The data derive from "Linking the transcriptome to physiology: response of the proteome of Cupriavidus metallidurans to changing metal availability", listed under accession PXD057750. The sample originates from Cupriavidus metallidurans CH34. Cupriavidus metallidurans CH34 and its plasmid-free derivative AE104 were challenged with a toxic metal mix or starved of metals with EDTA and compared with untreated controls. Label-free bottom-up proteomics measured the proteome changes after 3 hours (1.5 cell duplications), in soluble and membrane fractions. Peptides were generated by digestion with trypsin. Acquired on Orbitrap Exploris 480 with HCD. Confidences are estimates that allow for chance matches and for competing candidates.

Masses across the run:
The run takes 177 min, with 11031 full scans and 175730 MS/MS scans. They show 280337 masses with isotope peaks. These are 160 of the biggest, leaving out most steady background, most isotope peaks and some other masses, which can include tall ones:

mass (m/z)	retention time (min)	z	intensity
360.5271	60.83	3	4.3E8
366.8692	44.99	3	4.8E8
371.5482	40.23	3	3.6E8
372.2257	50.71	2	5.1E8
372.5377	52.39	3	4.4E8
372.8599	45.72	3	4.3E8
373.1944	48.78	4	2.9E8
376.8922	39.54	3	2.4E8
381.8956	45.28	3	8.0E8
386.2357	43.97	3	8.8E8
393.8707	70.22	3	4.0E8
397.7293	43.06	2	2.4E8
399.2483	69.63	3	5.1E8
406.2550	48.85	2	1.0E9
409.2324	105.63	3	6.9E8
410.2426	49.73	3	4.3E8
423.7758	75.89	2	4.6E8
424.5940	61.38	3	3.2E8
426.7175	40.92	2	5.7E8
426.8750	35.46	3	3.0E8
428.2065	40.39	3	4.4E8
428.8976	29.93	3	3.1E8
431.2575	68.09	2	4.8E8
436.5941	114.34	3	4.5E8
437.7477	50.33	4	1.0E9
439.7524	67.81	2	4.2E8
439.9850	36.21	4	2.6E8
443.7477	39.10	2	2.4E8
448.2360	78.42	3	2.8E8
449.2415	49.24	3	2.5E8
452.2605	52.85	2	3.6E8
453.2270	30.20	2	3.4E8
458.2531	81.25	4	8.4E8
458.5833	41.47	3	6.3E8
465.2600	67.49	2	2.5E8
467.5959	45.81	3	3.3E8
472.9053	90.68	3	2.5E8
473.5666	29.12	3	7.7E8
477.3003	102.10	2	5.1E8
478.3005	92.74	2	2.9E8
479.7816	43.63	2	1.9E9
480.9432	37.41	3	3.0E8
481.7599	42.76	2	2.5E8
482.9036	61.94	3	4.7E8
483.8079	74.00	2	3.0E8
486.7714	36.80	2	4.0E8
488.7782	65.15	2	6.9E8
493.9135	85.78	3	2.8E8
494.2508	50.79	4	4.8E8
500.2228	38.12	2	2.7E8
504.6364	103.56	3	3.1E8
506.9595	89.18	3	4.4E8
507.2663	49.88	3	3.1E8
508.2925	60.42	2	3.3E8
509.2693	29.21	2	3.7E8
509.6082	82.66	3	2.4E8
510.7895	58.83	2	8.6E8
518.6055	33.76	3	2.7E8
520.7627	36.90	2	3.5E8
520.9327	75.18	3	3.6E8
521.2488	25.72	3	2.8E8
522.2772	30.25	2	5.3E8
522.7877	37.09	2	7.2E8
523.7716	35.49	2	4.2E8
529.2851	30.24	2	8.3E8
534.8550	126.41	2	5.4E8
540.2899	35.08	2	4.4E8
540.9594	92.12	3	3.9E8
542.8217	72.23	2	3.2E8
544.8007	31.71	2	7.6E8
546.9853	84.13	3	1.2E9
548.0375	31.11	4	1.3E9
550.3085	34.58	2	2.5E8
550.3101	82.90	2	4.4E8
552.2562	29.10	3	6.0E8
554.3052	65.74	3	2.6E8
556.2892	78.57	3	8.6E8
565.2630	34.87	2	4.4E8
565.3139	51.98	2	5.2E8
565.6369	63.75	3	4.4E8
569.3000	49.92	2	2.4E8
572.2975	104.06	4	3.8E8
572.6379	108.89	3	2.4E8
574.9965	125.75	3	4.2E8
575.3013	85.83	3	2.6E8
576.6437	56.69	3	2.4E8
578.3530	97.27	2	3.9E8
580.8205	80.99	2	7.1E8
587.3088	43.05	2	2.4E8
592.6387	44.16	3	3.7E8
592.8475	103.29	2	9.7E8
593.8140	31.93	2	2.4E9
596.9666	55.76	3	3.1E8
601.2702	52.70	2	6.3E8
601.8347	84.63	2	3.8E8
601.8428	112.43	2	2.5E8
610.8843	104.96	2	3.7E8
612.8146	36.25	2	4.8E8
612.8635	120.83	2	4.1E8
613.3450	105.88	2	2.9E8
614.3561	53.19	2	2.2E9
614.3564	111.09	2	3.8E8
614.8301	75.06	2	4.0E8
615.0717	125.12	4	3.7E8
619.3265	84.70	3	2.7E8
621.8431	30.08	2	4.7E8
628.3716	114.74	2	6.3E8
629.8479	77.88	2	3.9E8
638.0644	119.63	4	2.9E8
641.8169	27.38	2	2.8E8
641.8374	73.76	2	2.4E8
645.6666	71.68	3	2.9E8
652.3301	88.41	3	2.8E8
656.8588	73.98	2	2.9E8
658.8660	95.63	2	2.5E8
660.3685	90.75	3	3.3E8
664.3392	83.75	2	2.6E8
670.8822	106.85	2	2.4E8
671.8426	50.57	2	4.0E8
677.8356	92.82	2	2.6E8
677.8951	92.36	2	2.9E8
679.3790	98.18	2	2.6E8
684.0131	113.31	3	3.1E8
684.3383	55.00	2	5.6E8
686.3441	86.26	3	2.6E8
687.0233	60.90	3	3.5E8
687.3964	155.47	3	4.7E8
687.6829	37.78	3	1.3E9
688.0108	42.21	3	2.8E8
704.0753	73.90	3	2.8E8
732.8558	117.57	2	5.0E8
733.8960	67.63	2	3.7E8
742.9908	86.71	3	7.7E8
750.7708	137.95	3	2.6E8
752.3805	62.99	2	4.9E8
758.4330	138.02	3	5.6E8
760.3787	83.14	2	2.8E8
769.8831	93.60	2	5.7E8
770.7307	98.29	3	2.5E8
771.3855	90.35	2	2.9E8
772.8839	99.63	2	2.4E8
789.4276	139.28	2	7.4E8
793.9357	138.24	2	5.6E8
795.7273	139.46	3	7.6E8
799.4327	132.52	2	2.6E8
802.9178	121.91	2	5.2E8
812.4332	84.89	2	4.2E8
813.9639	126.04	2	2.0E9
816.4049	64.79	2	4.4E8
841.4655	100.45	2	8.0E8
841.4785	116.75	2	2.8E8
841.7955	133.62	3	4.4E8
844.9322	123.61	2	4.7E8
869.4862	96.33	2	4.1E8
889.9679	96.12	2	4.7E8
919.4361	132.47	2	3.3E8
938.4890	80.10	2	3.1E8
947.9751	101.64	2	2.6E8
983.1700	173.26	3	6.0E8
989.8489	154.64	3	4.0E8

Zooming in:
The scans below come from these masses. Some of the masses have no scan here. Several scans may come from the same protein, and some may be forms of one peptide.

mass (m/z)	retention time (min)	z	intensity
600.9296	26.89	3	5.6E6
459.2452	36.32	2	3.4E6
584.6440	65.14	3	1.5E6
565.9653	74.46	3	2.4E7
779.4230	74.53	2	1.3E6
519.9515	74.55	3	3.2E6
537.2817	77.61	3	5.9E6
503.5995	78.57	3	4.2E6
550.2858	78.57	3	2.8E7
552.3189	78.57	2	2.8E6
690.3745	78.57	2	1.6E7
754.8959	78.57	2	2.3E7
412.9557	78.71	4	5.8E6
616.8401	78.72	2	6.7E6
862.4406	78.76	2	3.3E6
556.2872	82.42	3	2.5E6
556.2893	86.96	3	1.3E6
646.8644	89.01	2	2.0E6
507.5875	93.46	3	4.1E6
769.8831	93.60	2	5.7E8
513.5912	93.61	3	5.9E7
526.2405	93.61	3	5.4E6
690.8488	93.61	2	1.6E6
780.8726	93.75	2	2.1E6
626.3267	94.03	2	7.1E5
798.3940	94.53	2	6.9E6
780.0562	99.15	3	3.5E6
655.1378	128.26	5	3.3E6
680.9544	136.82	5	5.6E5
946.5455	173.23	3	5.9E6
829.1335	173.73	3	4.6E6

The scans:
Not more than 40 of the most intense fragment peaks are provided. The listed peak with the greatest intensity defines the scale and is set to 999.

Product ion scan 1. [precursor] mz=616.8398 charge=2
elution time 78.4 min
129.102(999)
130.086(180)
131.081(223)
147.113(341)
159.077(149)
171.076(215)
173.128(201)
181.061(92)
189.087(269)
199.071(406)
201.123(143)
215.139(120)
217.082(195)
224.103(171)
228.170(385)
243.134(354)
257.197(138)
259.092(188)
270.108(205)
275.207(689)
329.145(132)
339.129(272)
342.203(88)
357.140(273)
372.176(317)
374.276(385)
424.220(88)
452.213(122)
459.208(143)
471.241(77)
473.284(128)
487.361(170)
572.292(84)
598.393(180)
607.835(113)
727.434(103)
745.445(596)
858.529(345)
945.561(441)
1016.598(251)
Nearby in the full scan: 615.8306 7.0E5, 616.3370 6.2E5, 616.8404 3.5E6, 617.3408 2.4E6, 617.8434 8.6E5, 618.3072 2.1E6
Leading candidate: ESASLEEIVKK
P(correct): 0.99
Source protein: Superoxide dismutase (sodB, Q1LR01)
Interpreted peaks: y1-H2O 129.102, y1-NH3 130.086, int(SA-CO) 131.081, y1 147.113, int(SA) 159.077, int(SL-CO) 173.128, a2 189.087, b2-H2O 199.071, int(SL) 201.123, int(LE-CO) 215.139, b2 217.082, int(VK) 228.170, int(LE) 243.134, y2-H2O 257.197, int(EE) 259.092, b3-H2O 270.108, y2 275.207, int(EIV) 342.203, b4-H2O 357.140, int(LEE) 372.176, y3 374.276, int(SLEE) 459.208, int(EEIV) 471.241, y8 2+ 473.284, y4 487.361, y5-H2O 598.393, parent-H2O 2+ 607.835, y6-H2O 727.434, y6 745.445, y7 858.529, y8 945.561, y9 1016.598

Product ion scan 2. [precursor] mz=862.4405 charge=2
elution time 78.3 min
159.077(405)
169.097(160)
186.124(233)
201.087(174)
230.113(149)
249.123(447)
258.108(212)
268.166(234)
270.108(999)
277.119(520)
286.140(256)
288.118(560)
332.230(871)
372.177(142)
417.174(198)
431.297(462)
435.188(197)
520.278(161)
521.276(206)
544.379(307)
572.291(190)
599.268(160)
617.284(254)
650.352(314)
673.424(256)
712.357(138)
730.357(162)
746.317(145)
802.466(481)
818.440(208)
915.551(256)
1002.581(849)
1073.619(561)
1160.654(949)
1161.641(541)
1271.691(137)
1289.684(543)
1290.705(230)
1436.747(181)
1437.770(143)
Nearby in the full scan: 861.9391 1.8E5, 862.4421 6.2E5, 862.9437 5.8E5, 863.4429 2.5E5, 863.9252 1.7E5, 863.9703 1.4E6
Leading candidate: GTEFESASLEEIVK(+57.02)K
P(correct): 0.50
Next best: GTEFESASLEEIVKK(+57.02) (0.25); something else (0.25)
Source protein: Superoxide dismutase (sodB, Q1LR01), if the peptide is right
Interpreted peaks, assuming the first: b2 159.077, int(EF-CO) 249.123, b3-H2O 270.108, int(EF) 277.119, b3 288.118, y2 332.230, int(LEE) 372.177, b4-H2O 417.174, y3 431.297, b4 435.188, y4 544.379, y5 673.424, y6 802.466, y7 915.551, y8 1002.581, y9 1073.619, y10 1160.654, y11-H2O 1271.691, y11 1289.684, y12 1436.747

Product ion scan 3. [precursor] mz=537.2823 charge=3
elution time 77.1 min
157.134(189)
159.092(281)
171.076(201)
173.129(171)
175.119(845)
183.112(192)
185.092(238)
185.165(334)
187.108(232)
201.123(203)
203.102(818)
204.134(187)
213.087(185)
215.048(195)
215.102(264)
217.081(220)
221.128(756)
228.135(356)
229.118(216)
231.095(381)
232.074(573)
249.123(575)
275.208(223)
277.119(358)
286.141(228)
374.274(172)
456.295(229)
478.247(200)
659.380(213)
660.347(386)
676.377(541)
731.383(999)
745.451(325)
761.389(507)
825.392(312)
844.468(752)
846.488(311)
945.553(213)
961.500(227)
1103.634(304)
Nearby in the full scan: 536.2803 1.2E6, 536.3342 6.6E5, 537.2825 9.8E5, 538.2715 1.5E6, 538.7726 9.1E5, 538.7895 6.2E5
Against scan 1, this peptide measures about 377.16 Da heavier. The peaks in common include scan 1's y2, y3, y6 and y8.
Leading candidate: TEFESASLEEIVKK
P(correct): 0.90
Source protein: Superoxide dismutase (sodB, Q1LR01)
Interpreted peaks: a2 203.102, b2-H2O 213.087, b2 231.095, y2 275.208, y3 374.274, y6 745.451, y8 945.553, y10 1103.634

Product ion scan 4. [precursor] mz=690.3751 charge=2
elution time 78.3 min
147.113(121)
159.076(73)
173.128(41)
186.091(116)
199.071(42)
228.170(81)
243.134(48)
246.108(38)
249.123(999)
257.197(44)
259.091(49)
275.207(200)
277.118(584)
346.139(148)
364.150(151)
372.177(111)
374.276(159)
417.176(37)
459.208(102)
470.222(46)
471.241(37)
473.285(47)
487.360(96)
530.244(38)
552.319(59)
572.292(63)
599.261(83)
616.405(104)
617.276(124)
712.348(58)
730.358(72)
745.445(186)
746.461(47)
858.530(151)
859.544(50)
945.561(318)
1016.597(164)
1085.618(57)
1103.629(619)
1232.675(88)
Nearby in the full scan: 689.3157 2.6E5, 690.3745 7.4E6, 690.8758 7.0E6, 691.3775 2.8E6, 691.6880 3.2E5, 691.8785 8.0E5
Against scan 1, this peptide measures about 147.07 Da heavier. The peaks in common include scan 1's y2, y3, y4, y6, y7, y8, y8 2+ and y9. Shifted by that mass: scan 1's b2 to 364.150 (b3 here).
Leading candidate: FESASLEEIVKK
P(correct): 0.99
Source protein: Superoxide dismutase (sodB, Q1LR01)
Interpreted peaks: y1 147.113, int(SA) 159.076, int(VK) 228.170, int(LE) 243.134, int(SAS) 246.108, a2 249.123, y2-H2O 257.197, int(EE) 259.091, y2 275.207, b2 277.118, b3-H2O 346.139, b3 364.150, int(LEE) 372.177, y3 374.276, b4-H2O 417.176, int(SLEE) 459.208, y8 2+ 473.285, y4 487.360, y10 2+ 552.319, y5 616.405, y6 745.445, y7 858.530, y8 945.561, y9 1016.597, y10-H2O 1085.618, y10 1103.629, y11 1232.675

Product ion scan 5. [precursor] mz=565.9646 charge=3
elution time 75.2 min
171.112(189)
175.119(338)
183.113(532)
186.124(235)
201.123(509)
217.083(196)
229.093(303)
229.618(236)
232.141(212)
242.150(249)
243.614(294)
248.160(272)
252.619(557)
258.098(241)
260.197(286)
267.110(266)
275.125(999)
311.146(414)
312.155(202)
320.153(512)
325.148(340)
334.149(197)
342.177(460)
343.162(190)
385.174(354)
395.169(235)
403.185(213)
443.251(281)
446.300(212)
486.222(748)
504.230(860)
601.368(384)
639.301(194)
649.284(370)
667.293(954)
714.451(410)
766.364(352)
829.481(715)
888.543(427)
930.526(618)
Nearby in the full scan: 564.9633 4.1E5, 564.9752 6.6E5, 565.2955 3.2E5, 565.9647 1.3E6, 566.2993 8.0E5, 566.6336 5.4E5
Leading candidate: HHQTYVTN(+0.98)LNNLIK
P(correct): 0.99
Source protein: Superoxide dismutase (sodB, Q1LR01)
Interpreted peaks: int(VT-H2O) 183.113, int(VT) 201.123, int(TN(+0.98)) 217.083, int(NN) 229.093, b4-H2O 2+ 243.614, b4 2+ 252.619, y2 260.197, b2 275.125, b5-H2O 2+ 325.148, b5 2+ 334.149, int(LNN) 342.177, int(N(+0.98)LN) 343.162, b3-H2O 385.174, b3 403.185, b4-H2O 486.222, b4 504.230, y5 601.368, a5 639.301, b5-H2O 649.284, b5 667.293, y6 714.451, b6 766.364, y7 829.481, y8 930.526

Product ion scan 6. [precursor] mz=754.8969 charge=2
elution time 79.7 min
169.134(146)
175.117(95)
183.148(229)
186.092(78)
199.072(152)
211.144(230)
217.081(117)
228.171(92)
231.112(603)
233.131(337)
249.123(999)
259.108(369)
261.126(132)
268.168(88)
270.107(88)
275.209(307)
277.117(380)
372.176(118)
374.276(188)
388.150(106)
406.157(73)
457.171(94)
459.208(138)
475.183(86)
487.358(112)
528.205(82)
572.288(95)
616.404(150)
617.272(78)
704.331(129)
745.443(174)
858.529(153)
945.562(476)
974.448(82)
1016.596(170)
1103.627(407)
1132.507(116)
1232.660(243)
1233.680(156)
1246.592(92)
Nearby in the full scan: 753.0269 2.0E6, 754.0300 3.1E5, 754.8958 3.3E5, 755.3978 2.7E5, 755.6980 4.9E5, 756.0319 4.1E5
Compared with scan 3, the neutral mass is about 101.05 Da lighter. Recurring here: scan 3's y2, y3, y6, y8 and y10.
Leading candidate: EFESASLEEIVKK
P(correct): 0.99
Source protein: Superoxide dismutase (sodB, Q1LR01)
Interpreted peaks: int(ES-H2O) 199.072, int(ES) 217.081, int(VK) 228.171, a2 249.123, b2-H2O 259.108, y2 275.209, b2 277.117, int(LEE) 372.176, y3 374.276, b3-H2O 388.150, b3 406.157, int(SLEE) 459.208, b4-H2O 475.183, y4 487.358, y5 616.404, y6 745.443, y7 858.529, y8 945.562, y9 1016.596, y10 1103.627, y11 1232.660

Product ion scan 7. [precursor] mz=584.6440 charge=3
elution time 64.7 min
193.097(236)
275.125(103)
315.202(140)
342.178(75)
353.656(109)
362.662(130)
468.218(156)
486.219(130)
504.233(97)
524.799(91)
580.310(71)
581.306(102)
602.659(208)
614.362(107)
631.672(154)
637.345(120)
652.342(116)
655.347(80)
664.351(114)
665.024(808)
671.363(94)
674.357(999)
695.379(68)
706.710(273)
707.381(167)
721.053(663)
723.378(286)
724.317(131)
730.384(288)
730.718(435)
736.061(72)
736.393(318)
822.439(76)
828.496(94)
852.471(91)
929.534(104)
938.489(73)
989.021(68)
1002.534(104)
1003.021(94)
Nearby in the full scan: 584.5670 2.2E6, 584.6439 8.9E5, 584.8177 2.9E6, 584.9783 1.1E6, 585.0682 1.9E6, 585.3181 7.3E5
Leading candidate: no confident match

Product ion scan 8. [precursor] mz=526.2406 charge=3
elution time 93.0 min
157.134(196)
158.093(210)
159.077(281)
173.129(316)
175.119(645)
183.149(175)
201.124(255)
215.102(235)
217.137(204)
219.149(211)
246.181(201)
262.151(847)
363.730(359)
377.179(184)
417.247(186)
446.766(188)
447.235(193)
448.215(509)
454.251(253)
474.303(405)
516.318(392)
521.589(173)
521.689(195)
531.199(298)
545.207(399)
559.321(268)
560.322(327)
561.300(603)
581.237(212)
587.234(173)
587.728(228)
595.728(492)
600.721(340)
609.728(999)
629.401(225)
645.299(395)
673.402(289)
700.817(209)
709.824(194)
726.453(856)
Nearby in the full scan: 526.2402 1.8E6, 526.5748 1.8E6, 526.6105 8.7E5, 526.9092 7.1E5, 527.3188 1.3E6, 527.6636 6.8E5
Leading candidate: no confident match

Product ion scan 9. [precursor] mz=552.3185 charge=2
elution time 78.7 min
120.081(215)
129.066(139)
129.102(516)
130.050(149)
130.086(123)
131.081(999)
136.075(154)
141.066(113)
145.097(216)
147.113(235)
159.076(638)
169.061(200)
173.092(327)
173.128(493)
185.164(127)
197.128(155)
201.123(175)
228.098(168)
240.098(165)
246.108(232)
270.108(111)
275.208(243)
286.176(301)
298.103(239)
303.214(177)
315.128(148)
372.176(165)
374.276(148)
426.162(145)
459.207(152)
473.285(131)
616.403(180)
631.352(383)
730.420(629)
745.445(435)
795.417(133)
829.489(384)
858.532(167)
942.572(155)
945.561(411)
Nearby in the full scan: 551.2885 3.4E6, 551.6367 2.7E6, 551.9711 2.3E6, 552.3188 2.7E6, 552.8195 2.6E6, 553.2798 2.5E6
Compared with scan 1, the neutral mass is about 129.04 Da lighter. Shared peaks include scan 1's y1, y2, y3, y6, y7, y8 and y8 2+.
Leading candidate: SASLEEIVKK
P(correct): 0.99
Source protein: Superoxide dismutase (sodB, Q1LR01)
Interpreted peaks: y1-H2O 129.102, y1-NH3 130.086, a2 131.081, b2-H2O 141.066, y1 147.113, b2 159.076, int(SL-CO) 173.128, int(SL) 201.123, b3-H2O 228.098, b3 246.108, y2 275.208, int(LEE) 372.176, y3 374.276, int(SLEE) 459.207, y8 2+ 473.285, y5 616.403, y6 745.445, y7 858.532, y8 945.561

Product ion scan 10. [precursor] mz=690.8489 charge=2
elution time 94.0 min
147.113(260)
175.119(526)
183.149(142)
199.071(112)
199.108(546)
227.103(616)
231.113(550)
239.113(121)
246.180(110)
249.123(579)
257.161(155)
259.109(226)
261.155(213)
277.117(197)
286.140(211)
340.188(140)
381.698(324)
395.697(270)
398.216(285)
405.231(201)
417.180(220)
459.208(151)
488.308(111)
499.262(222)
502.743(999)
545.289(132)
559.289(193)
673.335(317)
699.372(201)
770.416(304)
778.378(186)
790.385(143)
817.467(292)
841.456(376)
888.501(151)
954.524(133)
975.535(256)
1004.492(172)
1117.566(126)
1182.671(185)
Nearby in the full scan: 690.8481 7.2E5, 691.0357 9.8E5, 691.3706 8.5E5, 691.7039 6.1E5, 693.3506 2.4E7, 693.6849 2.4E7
Against scan 6, the neutral mass is about 128.10 Da lighter. The peaks in common include that scan's b2. Shifted by that mass: that scan's y2 to 147.113 (y1 here), y3 to 246.180 (y2 here), y5 to 488.308 (y4 here), y8 to 817.467 (y7 here), y9 to 888.501 (y8 here).
Leading candidate: EFESASLEEIVK
P(correct): 0.99
Source protein: Superoxide dismutase (sodB, Q1LR01)
Interpreted peaks: y1 147.113, y2 246.180, a2 249.123, b2-H2O 259.109, b2 277.117, int(SLEE) 459.208, y4 488.308, y7 817.467, y8 888.501, y9 975.535

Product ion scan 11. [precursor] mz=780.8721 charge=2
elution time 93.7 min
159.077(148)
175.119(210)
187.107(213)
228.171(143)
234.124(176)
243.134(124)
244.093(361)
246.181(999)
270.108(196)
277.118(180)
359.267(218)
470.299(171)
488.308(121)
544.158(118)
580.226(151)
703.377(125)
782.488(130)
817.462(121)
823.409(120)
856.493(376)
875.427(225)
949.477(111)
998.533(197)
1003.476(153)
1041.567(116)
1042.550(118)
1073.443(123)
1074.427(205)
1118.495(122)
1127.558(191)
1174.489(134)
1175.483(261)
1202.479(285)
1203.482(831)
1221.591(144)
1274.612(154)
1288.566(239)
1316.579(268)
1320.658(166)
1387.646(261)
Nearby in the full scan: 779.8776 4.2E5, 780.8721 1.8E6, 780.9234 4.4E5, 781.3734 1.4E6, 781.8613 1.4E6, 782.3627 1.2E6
Leading candidate: GTEFESASLEEIVK, carrying a sodium ion in place of a proton (+21.982 Da) at an undetermined site
P(correct): 0.40
Next best: something else (0.60)
Source protein: Superoxide dismutase (sodB, Q1LR01), if the peptide is right
Interpreted peaks: b2 159.077, y2-H2O 228.171, y2 246.181, b3-H2O 270.108, y3 359.267, y4-H2O 470.299, y4 488.308, y7 817.462, b10 1073.443, a11 1174.489, b11 1202.479

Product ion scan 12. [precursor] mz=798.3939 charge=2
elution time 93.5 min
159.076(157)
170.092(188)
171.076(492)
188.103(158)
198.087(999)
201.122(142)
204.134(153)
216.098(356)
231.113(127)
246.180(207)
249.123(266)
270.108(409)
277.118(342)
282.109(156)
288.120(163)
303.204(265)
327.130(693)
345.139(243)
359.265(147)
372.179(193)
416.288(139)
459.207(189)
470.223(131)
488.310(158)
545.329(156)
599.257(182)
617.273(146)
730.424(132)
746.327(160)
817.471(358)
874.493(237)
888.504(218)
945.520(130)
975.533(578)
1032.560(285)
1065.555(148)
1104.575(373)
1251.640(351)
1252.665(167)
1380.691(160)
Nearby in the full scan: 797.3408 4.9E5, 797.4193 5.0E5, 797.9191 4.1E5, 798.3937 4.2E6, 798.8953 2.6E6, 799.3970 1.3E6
Against scan 10, this peptide measures about 215.09 Da heavier. Recurring here: that scan's y2, y4, y7, y8 and y9.
Leading candidate: (+57.02)-GTEFESASLEEIVK
P(correct): 0.70
Next best: something else (0.30)
Source protein: Superoxide dismutase (sodB, Q1LR01), if the peptide is right
Interpreted peaks: int(SA) 159.076, a2 188.103, b2-H2O 198.087, int(SL) 201.122, b2 216.098, y2 246.180, int(EF-CO) 249.123, int(ESA-H2O) 270.108, int(EF) 277.118, int(ESA) 288.120, b3-H2O 327.130, b3 345.139, y3 359.265, int(SLEE) 459.207, y4 488.310, y6 730.424, y7 817.471, y8 888.504, y9 975.533, y10 1104.575, y11 1251.640, y12 1380.691

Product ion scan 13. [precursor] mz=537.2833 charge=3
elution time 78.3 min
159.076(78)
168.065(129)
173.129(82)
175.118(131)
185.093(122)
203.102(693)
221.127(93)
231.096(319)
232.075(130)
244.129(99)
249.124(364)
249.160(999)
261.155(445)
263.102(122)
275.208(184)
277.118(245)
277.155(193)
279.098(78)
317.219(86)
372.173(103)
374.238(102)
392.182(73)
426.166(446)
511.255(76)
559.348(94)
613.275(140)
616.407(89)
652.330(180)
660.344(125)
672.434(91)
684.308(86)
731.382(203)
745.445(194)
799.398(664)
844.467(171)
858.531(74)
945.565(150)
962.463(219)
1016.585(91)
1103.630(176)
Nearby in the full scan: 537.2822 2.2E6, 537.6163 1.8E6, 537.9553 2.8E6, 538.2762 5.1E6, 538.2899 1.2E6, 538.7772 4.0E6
The same precursor as scan 3. The peaks in common include that scan's b2, y2, y6, y8 and y10.
Leading candidate: TEFESASLEEIVKK
P(correct): 0.99
Source protein: Superoxide dismutase (sodB, Q1LR01)
Interpreted peaks: a2 203.102, b2 231.096, y2 275.208, y5 616.407, y6 745.445, y7 858.531, y8 945.565, y9 1016.585, y10 1103.630

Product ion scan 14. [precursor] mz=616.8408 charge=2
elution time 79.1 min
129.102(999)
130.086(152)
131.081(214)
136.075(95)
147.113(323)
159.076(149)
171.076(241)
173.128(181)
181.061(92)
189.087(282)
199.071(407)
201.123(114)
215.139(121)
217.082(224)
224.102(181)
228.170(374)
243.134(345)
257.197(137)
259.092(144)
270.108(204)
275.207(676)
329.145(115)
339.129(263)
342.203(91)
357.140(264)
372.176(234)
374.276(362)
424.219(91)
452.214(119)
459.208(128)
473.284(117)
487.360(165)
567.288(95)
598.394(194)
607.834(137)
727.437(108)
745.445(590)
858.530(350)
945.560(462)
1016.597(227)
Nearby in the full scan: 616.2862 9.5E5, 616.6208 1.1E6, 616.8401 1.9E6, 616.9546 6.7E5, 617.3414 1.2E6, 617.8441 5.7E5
The same precursor as scan 1. The peaks in common include that scan's y2, y3, y4, y6, y7, y8, y8 2+ and y9.
Leading candidate: ESASLEEIVKK
P(correct): 0.99
Source protein: Superoxide dismutase (sodB, Q1LR01)
Interpreted peaks: y1-H2O 129.102, y1-NH3 130.086, int(SA-CO) 131.081, y1 147.113, int(SA) 159.076, int(SL-CO) 173.128, a2 189.087, b2-H2O 199.071, int(SL) 201.123, int(LE-CO) 215.139, b2 217.082, int(VK) 228.170, int(LE) 243.134, y2-H2O 257.197, int(EE) 259.092, b3-H2O 270.108, y2 275.207, int(EIV) 342.203, b4-H2O 357.140, int(LEE) 372.176, y3 374.276, int(SLEE) 459.208, y8 2+ 473.284, y4 487.360, y5-H2O 598.394, parent-H2O 2+ 607.834, y6-H2O 727.437, y6 745.445, y7 858.530, y8 945.560, y9 1016.597

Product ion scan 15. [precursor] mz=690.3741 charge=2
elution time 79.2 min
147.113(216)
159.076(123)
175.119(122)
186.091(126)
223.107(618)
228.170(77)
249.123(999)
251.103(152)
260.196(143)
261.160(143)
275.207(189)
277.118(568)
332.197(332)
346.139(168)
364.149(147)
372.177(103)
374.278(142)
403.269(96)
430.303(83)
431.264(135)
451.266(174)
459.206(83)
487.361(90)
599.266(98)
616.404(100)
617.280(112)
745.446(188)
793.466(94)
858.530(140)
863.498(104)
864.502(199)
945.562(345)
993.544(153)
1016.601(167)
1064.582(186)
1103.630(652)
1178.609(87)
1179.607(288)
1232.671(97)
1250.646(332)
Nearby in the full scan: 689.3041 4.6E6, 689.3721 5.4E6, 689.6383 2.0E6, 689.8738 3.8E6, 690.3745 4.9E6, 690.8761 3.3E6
The same precursor as scan 4. The peaks in common include that scan's y4, y5, y6, y7, y8, y9, y10 and y11.
Leading candidate: FESASLEEIVKK
P(correct): 0.99
Source protein: Superoxide dismutase (sodB, Q1LR01)
Interpreted peaks: y1 147.113, int(SA) 159.076, int(VK) 228.170, a2 249.123, y2 275.207, b2 277.118, b3-H2O 346.139, b3 364.149, int(LEE) 372.177, y3 374.278, int(SLEE) 459.206, y4 487.361, y5 616.404, y6 745.446, y7 858.530, y8 945.562, y9 1016.601, y10 1103.630, y11 1232.671

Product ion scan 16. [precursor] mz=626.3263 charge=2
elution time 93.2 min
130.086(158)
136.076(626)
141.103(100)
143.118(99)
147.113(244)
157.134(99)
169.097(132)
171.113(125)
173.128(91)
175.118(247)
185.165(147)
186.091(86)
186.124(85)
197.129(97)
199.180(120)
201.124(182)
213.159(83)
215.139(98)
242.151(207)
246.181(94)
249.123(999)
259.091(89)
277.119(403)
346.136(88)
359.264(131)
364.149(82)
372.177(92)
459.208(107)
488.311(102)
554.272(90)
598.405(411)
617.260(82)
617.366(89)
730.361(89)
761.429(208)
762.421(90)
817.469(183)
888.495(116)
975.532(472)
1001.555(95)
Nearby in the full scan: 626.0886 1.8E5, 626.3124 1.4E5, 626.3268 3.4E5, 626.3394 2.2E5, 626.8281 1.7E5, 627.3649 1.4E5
Compared with scan 15, this peptide measures about 128.10 Da lighter. The peaks in common include that scan's b2, b3 and y1. Shifted by that mass: that scan's y3 to 246.181 (y2 here), y4 to 359.264 (y3 here), y5 to 488.311 (y4 here), y8 to 817.469 (y7 here), y9 to 888.495 (y8 here).
Leading candidate: FESASLEEIVK
P(correct): 0.99
Source protein: Superoxide dismutase (sodB, Q1LR01)
Interpreted peaks: y1-NH3 130.086, y1 147.113, int(SL-CO) 173.128, int(IV-CO) 185.165, int(SL) 201.124, int(IV) 213.159, y2 246.181, a2 249.123, int(EE) 259.091, b2 277.119, b3-H2O 346.136, y3 359.264, b3 364.149, int(LEE) 372.177, int(SLEE) 459.208, y4 488.311, y7 817.469, y8 888.495, y9 975.532

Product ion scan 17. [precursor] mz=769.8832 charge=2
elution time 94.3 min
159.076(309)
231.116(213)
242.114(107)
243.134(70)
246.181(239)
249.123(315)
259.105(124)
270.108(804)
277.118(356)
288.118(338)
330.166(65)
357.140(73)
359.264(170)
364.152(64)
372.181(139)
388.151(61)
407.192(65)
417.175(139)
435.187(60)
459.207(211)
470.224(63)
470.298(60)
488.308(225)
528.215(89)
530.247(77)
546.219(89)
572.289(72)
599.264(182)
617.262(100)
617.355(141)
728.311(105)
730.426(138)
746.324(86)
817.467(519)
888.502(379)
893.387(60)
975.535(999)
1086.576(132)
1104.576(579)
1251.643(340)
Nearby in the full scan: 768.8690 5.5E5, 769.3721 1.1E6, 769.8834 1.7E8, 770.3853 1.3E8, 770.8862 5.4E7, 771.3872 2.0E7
Against scan 10, the neutral mass is about 158.07 Da heavier. The two peak together, so the shorter may have broken off the longer in the ion source. The peaks in common include that scan's y2, y4, y7, y8 and y9. Moved by the same mass: scan 10's b2 to 435.187 (b4 here).
Leading candidate: GTEFESASLEEIVK
P(correct): 0.99
Source protein: Superoxide dismutase (sodB, Q1LR01)
Interpreted peaks: b2 159.076, int(LE) 243.134, y2 246.181, int(EF-CO) 249.123, int(EF-H2O) 259.105, b3-H2O 270.108, int(EF) 277.118, b3 288.118, int(SLE) 330.166, y3 359.264, int(FES) 364.152, a4 407.192, b4-H2O 417.175, b4 435.187, int(SLEE) 459.207, y4-H2O 470.298, y4 488.308, b5-H2O 546.219, y5 617.355, y6 730.426, y7 817.467, y8 888.502, y9 975.535, y10-H2O 1086.576, y10 1104.576, y11 1251.643

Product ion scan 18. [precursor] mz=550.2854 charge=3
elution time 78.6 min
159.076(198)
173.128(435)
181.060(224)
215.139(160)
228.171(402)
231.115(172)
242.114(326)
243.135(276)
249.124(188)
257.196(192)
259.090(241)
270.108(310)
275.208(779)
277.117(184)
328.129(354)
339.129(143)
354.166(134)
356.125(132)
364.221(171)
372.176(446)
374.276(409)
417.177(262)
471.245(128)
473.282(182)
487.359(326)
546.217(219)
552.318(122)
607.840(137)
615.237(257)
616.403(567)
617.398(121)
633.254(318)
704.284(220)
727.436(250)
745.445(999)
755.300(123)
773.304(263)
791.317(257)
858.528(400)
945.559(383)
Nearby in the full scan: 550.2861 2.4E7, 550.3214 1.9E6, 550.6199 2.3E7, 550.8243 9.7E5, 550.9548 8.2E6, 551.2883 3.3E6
Relative to scan 13, this peptide measures about 39.01 Da heavier. Recurring here: that scan's y2, y5, y6, y7 and y8.
Leading candidate: GTEFE(-18.01)SASLEEIVKK
P(correct): 0.60
Next best: GTE(-18.01)FESASLEEIVKK (0.15); GT(-18.01)EFESASLEEIVKK (0.10); something else (0.15)
Source protein: Superoxide dismutase (sodB, Q1LR01)
Interpreted peaks, assuming the first: b2 159.076, int(LE-CO) 215.139, int(VK) 228.171, int(LE) 243.135, int(EF-CO) 249.124, y2-H2O 257.196, int(EE) 259.090, b3-H2O 270.108, y2 275.208, int(EF) 277.117, int(LEE-H2O) 354.166, y6-H2O 2+ 364.221, int(LEE) 372.176, y3 374.276, b4-H2O 417.177, int(EEIV) 471.245, y8 2+ 473.282, y4 487.359, b5 546.217, y10 2+ 552.318, y11 2+ 607.840, b6-H2O 615.237, y5 616.403, b6 633.254, b7 704.284, y6-H2O 727.436, y6 745.445, b8-H2O 773.304, b8 791.317, y7 858.528, y8 945.559

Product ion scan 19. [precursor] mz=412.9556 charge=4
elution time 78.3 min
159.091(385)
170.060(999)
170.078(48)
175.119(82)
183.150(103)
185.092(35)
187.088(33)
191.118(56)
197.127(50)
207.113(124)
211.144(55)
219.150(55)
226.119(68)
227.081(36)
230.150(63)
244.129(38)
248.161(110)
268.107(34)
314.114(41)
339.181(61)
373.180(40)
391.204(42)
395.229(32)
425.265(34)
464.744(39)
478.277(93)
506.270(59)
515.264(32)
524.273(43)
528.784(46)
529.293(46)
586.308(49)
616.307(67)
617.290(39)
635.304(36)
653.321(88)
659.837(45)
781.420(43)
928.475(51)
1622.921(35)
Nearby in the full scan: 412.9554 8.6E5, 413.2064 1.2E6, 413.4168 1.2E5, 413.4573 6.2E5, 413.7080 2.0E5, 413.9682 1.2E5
Leading candidate: WGSFDKFKEEFTK
P(correct): 0.99
Source protein: Superoxide dismutase (sodB, Q1LR01)
Interpreted peaks: immonium W 159.091, y2-H2O 230.150, y2 248.161, y6 2+ 391.204, y3 395.229, y7 2+ 464.744, y4-H2O 506.270, y4 524.273, y8 2+ 528.784, y9 2+ 586.308, y5-H2O 635.304, y5 653.321, y10 2+ 659.837, y6 781.420, y7 928.475

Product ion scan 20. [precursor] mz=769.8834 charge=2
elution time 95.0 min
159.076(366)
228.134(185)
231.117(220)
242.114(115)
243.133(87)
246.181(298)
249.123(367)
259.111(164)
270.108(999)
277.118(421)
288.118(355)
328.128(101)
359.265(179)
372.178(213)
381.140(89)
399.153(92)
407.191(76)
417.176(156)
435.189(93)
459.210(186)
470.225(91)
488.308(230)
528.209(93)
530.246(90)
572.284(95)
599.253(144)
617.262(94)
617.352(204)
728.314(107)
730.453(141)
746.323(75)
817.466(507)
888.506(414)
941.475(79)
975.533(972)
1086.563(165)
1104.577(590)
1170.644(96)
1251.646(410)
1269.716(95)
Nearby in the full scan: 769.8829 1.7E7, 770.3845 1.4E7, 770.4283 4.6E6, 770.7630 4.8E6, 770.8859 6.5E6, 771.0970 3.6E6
Same precursor as scan 17. The peaks in common include scan 17's y3, y4, y5, y7, y8, y9, y10 and y11.
Leading candidate: GTEFESASLEEIVK
P(correct): 0.99
Source protein: Superoxide dismutase (sodB, Q1LR01)
Interpreted peaks: b2 159.076, int(LE) 243.133, y2 246.181, int(EF-CO) 249.123, b3-H2O 270.108, int(EF) 277.118, b3 288.118, y3 359.265, int(LEE) 372.178, a4 407.191, b4-H2O 417.176, b4 435.189, int(SLEE) 459.210, y4 488.308, y5 617.352, y7 817.466, y8 888.506, y9 975.533, y10-H2O 1086.563, y10 1104.577, y11 1251.646

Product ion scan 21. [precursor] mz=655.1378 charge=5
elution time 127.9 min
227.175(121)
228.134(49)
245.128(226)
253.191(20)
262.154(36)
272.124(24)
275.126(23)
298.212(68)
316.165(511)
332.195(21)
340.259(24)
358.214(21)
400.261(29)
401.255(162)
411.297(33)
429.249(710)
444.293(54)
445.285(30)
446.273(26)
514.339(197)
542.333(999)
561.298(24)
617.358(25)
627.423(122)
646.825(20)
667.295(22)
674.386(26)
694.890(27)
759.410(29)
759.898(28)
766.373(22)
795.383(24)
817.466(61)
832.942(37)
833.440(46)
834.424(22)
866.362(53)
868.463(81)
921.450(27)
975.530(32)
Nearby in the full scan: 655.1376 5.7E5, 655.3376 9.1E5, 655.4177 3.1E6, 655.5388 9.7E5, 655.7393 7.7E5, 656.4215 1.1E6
Leading candidate: none found

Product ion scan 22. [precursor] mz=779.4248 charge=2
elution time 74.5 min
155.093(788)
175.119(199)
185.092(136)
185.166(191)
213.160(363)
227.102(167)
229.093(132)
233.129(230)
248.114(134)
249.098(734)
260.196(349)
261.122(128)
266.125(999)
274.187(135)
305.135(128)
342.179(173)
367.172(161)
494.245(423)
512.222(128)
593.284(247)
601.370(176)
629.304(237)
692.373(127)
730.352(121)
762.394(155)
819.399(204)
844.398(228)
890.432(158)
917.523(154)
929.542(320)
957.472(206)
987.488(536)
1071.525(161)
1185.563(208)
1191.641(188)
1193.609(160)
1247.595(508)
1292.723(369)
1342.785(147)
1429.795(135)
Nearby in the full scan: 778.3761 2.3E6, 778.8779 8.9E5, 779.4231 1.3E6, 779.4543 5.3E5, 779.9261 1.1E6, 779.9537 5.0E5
Leading candidate: HQTYVTNLNNLIK
P(correct): 0.99
Source protein: Superoxide dismutase (sodB, Q1LR01)
Interpreted peaks: int(NN) 229.093, b2-H2O 248.114, b2-NH3 249.098, y2 260.196, b2 266.125, int(NLN) 342.179, b3 367.172, b4-H2O 512.222, b10 2+ 593.284, y5 601.370, b5 629.304, b6 730.352, b7 844.398, y8 929.542, b8 957.472, b9 1071.525, b10 1185.563, y11 1292.723

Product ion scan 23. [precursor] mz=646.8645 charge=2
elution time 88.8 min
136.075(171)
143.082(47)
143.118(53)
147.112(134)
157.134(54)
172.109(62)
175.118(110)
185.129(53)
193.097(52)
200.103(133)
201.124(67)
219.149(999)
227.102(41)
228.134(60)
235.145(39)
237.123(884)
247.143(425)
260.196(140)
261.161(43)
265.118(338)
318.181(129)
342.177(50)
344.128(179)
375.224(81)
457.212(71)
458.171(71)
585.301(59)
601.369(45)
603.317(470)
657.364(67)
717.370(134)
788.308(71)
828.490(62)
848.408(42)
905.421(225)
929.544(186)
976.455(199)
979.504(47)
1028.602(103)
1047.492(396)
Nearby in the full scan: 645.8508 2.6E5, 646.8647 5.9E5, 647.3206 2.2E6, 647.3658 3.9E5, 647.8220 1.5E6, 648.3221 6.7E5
Compared with scan 22, the neutral mass is about 265.12 Da lighter. The peaks in common include scan 22's y2, y5 and y8.
Leading candidate: TYVTNLNNLIK
P(correct): 0.99
Source protein: Superoxide dismutase (sodB, Q1LR01)
Interpreted peaks: immonium Y 136.075, y1 147.112, a2 237.123, y2 260.196, b2 265.118, int(NLN) 342.177, y5 601.369, y7 828.490, y8 929.544, y9 1028.602

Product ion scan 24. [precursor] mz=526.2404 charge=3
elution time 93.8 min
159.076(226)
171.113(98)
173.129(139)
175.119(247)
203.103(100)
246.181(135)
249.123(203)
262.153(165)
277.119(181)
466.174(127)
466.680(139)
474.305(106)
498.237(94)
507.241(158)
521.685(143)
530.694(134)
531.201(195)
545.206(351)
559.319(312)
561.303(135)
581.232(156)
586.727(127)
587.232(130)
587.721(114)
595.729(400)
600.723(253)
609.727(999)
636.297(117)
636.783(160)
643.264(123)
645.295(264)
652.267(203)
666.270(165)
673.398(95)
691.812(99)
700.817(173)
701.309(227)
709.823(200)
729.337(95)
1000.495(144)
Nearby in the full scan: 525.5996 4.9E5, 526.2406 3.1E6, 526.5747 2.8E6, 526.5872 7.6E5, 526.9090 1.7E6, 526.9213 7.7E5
Leading candidate: none found

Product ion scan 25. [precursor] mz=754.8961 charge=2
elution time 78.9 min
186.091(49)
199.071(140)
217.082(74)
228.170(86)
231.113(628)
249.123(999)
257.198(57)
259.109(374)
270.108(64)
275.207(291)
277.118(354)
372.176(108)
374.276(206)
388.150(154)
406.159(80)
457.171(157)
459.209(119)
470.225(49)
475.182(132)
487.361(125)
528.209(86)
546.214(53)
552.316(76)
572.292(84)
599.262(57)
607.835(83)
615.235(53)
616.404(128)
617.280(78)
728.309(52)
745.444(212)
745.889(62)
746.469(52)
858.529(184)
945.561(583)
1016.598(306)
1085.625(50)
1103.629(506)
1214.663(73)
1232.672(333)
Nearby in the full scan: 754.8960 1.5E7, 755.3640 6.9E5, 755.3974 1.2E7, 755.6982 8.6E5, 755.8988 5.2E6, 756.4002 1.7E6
Same precursor as scan 6. The peaks in common include that scan's y4, y5, y6, y7, y8, y9, y10 and y11.
Leading candidate: EFESASLEEIVKK
P(correct): 0.99
Source protein: Superoxide dismutase (sodB, Q1LR01)
Interpreted peaks: int(ES-H2O) 199.071, int(ES) 217.082, int(VK) 228.170, a2 249.123, y2-H2O 257.198, b2-H2O 259.109, y2 275.207, b2 277.118, int(LEE) 372.176, y3 374.276, b3-H2O 388.150, b3 406.159, int(SLEE) 459.209, b4-H2O 475.182, y4 487.361, b5-H2O 546.214, y10 2+ 552.316, y11-H2O 2+ 607.835, y5 616.404, y6 745.444, parent-H2O 2+ 745.889, y7 858.529, y8 945.561, y9 1016.598, y10-H2O 1085.625, y10 1103.629, y11-H2O 1214.663, y11 1232.672

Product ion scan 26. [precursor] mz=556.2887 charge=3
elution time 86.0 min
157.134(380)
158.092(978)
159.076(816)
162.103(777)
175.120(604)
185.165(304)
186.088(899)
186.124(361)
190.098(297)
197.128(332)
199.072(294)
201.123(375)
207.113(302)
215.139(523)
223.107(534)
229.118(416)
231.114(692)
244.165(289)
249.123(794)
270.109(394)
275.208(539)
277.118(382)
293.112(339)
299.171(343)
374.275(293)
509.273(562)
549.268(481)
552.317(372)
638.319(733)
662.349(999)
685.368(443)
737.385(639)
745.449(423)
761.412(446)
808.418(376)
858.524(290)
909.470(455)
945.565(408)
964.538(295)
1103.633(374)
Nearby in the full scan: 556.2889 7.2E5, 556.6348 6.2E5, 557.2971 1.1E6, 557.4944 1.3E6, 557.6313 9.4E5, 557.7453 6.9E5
Compared with scan 13, this peptide measures about 57.02 Da heavier. Recurring here: scan 13's y2, y6, y7, y8 and y10.
Leading candidate: GTEFESASLEEIVKK
P(correct): 0.99
Source protein: Superoxide dismutase (sodB, Q1LR01)
Interpreted peaks: b2 159.076, b3-H2O 270.109, y2 275.208, y3 374.275, y10 2+ 552.317, y6 745.449, y7 858.524, y8 945.565, y10 1103.633

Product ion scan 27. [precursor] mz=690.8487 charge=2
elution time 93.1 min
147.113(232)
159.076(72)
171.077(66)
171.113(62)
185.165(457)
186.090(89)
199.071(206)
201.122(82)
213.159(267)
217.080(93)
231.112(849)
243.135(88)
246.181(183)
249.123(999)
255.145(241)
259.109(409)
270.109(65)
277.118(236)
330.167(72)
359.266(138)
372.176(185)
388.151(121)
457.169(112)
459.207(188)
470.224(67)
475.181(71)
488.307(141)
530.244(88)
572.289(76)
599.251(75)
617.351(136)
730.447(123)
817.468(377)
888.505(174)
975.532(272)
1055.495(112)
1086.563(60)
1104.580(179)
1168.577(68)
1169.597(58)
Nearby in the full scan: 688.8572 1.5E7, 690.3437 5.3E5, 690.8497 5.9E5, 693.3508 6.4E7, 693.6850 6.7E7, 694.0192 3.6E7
Same precursor as scan 10. Recurring here: that scan's b2, y1, y2, y4, y7, y8 and y9.
Leading candidate: EFESASLEEIVK
P(correct): 0.99
Source protein: Superoxide dismutase (sodB, Q1LR01)
Interpreted peaks: y1 147.113, int(SA) 159.076, int(IV-CO) 185.165, int(ES-H2O) 199.071, int(SL) 201.122, int(IV) 213.159, int(ES) 217.080, int(LE) 243.135, y2 246.181, a2 249.123, b2-H2O 259.109, b2 277.118, int(SLE) 330.167, y3 359.266, int(LEE) 372.176, b3-H2O 388.151, int(SLEE) 459.207, b4-H2O 475.181, y4 488.307, y5 617.351, y7 817.468, y8 888.505, y9 975.532, y10-H2O 1086.563, y10 1104.580

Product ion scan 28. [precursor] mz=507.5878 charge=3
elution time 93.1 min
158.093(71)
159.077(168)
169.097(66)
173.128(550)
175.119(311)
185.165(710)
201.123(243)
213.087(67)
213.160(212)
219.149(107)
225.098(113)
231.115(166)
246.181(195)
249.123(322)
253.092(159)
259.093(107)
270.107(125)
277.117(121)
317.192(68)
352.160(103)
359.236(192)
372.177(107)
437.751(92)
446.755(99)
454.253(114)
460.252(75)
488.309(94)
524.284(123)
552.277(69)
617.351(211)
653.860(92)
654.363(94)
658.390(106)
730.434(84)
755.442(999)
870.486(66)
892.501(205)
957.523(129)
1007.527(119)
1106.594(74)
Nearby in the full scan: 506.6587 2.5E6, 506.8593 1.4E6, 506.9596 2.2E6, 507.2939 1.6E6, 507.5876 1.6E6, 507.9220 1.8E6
Relative to scan 17, this peptide measures about 18.01 Da lighter. Recurring here: scan 17's b2, y2, y4, y5 and y6. Shifted by that mass: scan 17's y8 to 870.486, y9 to 957.523.
Leading candidate: GTEFESAS(-18.01)LEEIVK
P(correct): 0.65
Next best: GTEFES(-18.01)ASLEEIVK (0.20); something else (0.15)
Source protein: Superoxide dismutase (sodB, Q1LR01)
Interpreted peaks, assuming the first: b2 159.077, y2 246.181, b3-H2O 270.107, y4 488.309, y5 617.351, y6 730.434, y8 870.486, y9 957.523

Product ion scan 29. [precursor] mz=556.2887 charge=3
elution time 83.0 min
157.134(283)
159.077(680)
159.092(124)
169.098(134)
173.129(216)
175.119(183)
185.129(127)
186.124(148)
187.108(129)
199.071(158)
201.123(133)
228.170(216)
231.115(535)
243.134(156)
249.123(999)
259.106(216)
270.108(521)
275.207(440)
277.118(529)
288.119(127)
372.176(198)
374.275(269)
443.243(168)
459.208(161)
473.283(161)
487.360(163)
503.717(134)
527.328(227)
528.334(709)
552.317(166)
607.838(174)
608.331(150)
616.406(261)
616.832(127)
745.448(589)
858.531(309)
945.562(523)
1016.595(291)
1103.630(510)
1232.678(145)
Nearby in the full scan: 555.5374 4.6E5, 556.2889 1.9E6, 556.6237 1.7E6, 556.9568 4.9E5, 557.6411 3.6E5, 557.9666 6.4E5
Same precursor as scan 26, but 3 min earlier. Recurring here: scan 26's b2, y2, y3, y6, y7, y8, y10 and y10 2+.
Leading candidate: GTEFESASLEEIVKK
P(correct): 0.99
Source protein: Superoxide dismutase (sodB, Q1LR01)
Interpreted peaks: b2 159.077, int(SL-CO) 173.129, int(SL) 201.123, int(VK) 228.170, int(LE) 243.134, int(EF-CO) 249.123, int(EF-H2O) 259.106, b3-H2O 270.108, y2 275.207, int(EF) 277.118, b3 288.119, int(LEE) 372.176, y3 374.275, int(SLEE) 459.208, y8 2+ 473.283, y4 487.360, y10 2+ 552.317, y11-H2O 2+ 607.838, y11-NH3 2+ 608.331, y5 616.406, y11 2+ 616.832, y6 745.448, y7 858.531, y8 945.562, y9 1016.595, y10 1103.630, y11 1232.678

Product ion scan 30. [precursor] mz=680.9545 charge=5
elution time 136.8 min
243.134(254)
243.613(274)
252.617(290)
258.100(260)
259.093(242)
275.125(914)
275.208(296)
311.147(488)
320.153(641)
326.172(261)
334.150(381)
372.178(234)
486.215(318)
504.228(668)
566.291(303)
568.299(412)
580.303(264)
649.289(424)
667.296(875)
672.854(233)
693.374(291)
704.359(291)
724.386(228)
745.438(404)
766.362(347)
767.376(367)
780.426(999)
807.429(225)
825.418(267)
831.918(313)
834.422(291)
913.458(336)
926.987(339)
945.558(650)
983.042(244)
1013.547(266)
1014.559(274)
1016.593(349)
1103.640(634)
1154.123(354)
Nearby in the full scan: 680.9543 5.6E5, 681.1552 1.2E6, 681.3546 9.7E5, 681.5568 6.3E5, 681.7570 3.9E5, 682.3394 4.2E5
Leading candidate: no confident match

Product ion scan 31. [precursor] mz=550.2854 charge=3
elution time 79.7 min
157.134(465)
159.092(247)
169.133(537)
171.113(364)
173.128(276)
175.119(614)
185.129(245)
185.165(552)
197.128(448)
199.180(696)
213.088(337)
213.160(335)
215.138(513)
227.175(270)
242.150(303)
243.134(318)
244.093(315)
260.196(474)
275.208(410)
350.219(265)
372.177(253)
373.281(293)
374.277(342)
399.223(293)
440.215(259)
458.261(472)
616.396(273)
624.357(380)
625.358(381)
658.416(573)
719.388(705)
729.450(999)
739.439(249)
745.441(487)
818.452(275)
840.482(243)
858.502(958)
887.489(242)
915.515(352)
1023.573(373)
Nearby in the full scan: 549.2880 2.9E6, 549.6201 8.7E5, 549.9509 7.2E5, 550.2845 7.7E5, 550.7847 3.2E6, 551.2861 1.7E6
Leading candidate: GT(-18.01)EFESASLEEIVKK
P(correct): 0.15
Next best: GTEFESAS(-18.01)LEEIVKK (0.05); GTEFES(-18.01)ASLEEIVKK (0.05); something else (0.75)
Source protein: Superoxide dismutase (sodB, Q1LR01), if the peptide is right
Interpreted peaks, assuming the first: y2 275.208, y3 374.277, y5 616.396, y6 745.441

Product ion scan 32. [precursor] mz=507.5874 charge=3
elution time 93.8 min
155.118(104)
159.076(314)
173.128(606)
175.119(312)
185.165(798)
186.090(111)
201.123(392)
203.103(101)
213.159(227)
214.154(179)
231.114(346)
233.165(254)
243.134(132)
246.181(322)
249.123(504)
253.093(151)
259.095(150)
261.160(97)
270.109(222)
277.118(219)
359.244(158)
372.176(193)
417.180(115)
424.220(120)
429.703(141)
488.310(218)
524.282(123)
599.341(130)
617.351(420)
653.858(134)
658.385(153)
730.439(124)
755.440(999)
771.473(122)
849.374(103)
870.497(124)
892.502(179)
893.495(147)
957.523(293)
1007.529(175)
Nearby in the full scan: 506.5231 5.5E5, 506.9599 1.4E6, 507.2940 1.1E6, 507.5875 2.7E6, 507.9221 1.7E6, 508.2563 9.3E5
Compared with scan 17, the neutral mass is about 18.01 Da lighter. The peaks in common include scan 17's b2, y2, y4, y5 and y6. Moved by the same mass: scan 17's y8 to 870.497, y9 to 957.523.
Leading candidate: GTEFESAS(-18.01)LEEIVK
P(correct): 0.70
Next best: GTEFES(-18.01)ASLEEIVK (0.10); something else (0.20)
Source protein: Superoxide dismutase (sodB, Q1LR01), if the peptide is right
Interpreted peaks, assuming the first: b2 159.076, y2 246.181, b3-H2O 270.109, int(LEE) 372.176, b4-H2O 417.180, y4 488.310, y5-H2O 599.341, y5 617.351, y6 730.439, y8 870.497, y9 957.523

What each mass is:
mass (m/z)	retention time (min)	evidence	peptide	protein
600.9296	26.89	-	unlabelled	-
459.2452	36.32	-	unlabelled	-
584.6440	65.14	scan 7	unlabelled	-
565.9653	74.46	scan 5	HHQTYVTN(+0.98)LNNLIK	sodB
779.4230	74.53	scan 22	HQTYVTNLNNLIK	sodB
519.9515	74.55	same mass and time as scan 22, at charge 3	HQTYVTNLNNLIK	sodB
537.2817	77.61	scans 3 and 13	TEFESASLEEIVKK	sodB
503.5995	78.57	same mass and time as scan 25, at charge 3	EFESASLEEIVKK	sodB
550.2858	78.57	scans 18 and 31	GTEFE(-18.01)SASLEEIVKK (site uncertain)	sodB
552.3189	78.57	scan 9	SASLEEIVKK	sodB
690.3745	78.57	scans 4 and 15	FESASLEEIVKK	sodB
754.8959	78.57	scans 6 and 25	EFESASLEEIVKK	sodB
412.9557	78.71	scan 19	WGSFDKFKEEFTK	sodB
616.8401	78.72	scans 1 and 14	ESASLEEIVKK	sodB
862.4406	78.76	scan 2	GTEFESASLEEIVK(+57.02)K (uncertain)	sodB, if the peptide is right
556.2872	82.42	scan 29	GTEFESASLEEIVKK	sodB
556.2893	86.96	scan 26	GTEFESASLEEIVKK	sodB
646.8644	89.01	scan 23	TYVTNLNNLIK	sodB
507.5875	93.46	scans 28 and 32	GTEFESAS(-18.01)LEEIVK (uncertain)	sodB, if the peptide is right
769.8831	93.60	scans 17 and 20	GTEFESASLEEIVK	sodB
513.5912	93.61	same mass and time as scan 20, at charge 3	GTEFESASLEEIVK	sodB
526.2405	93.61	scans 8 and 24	unlabelled	-
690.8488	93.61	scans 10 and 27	EFESASLEEIVK	sodB
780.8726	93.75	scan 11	GTEFESASLEEIVK plus a sodium ion in place of a proton (+21.982 Da), site not determined (only a guess)	sodB, if the peptide is right
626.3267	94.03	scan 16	FESASLEEIVK	sodB
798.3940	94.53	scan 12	(+57.02)-GTEFESASLEEIVK (uncertain)	sodB, if the peptide is right
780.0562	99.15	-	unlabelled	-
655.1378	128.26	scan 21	unlabelled	-
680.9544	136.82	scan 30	unlabelled	-
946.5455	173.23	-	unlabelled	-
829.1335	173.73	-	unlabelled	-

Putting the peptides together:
- Scans 1, 3, 4, 5, 6, 9, 10, 13, 14, 15, 16, 17, 18, 19, 20, 22, 23, 25, 26, 27, 28 and 29: 13 peptides of Superoxide dismutase (sodB, Q1LR01). These scans cover residues 31-59 and 101-113 of its 192 residues. Scans 2, 11, 12, 31 and 32 may belong here too.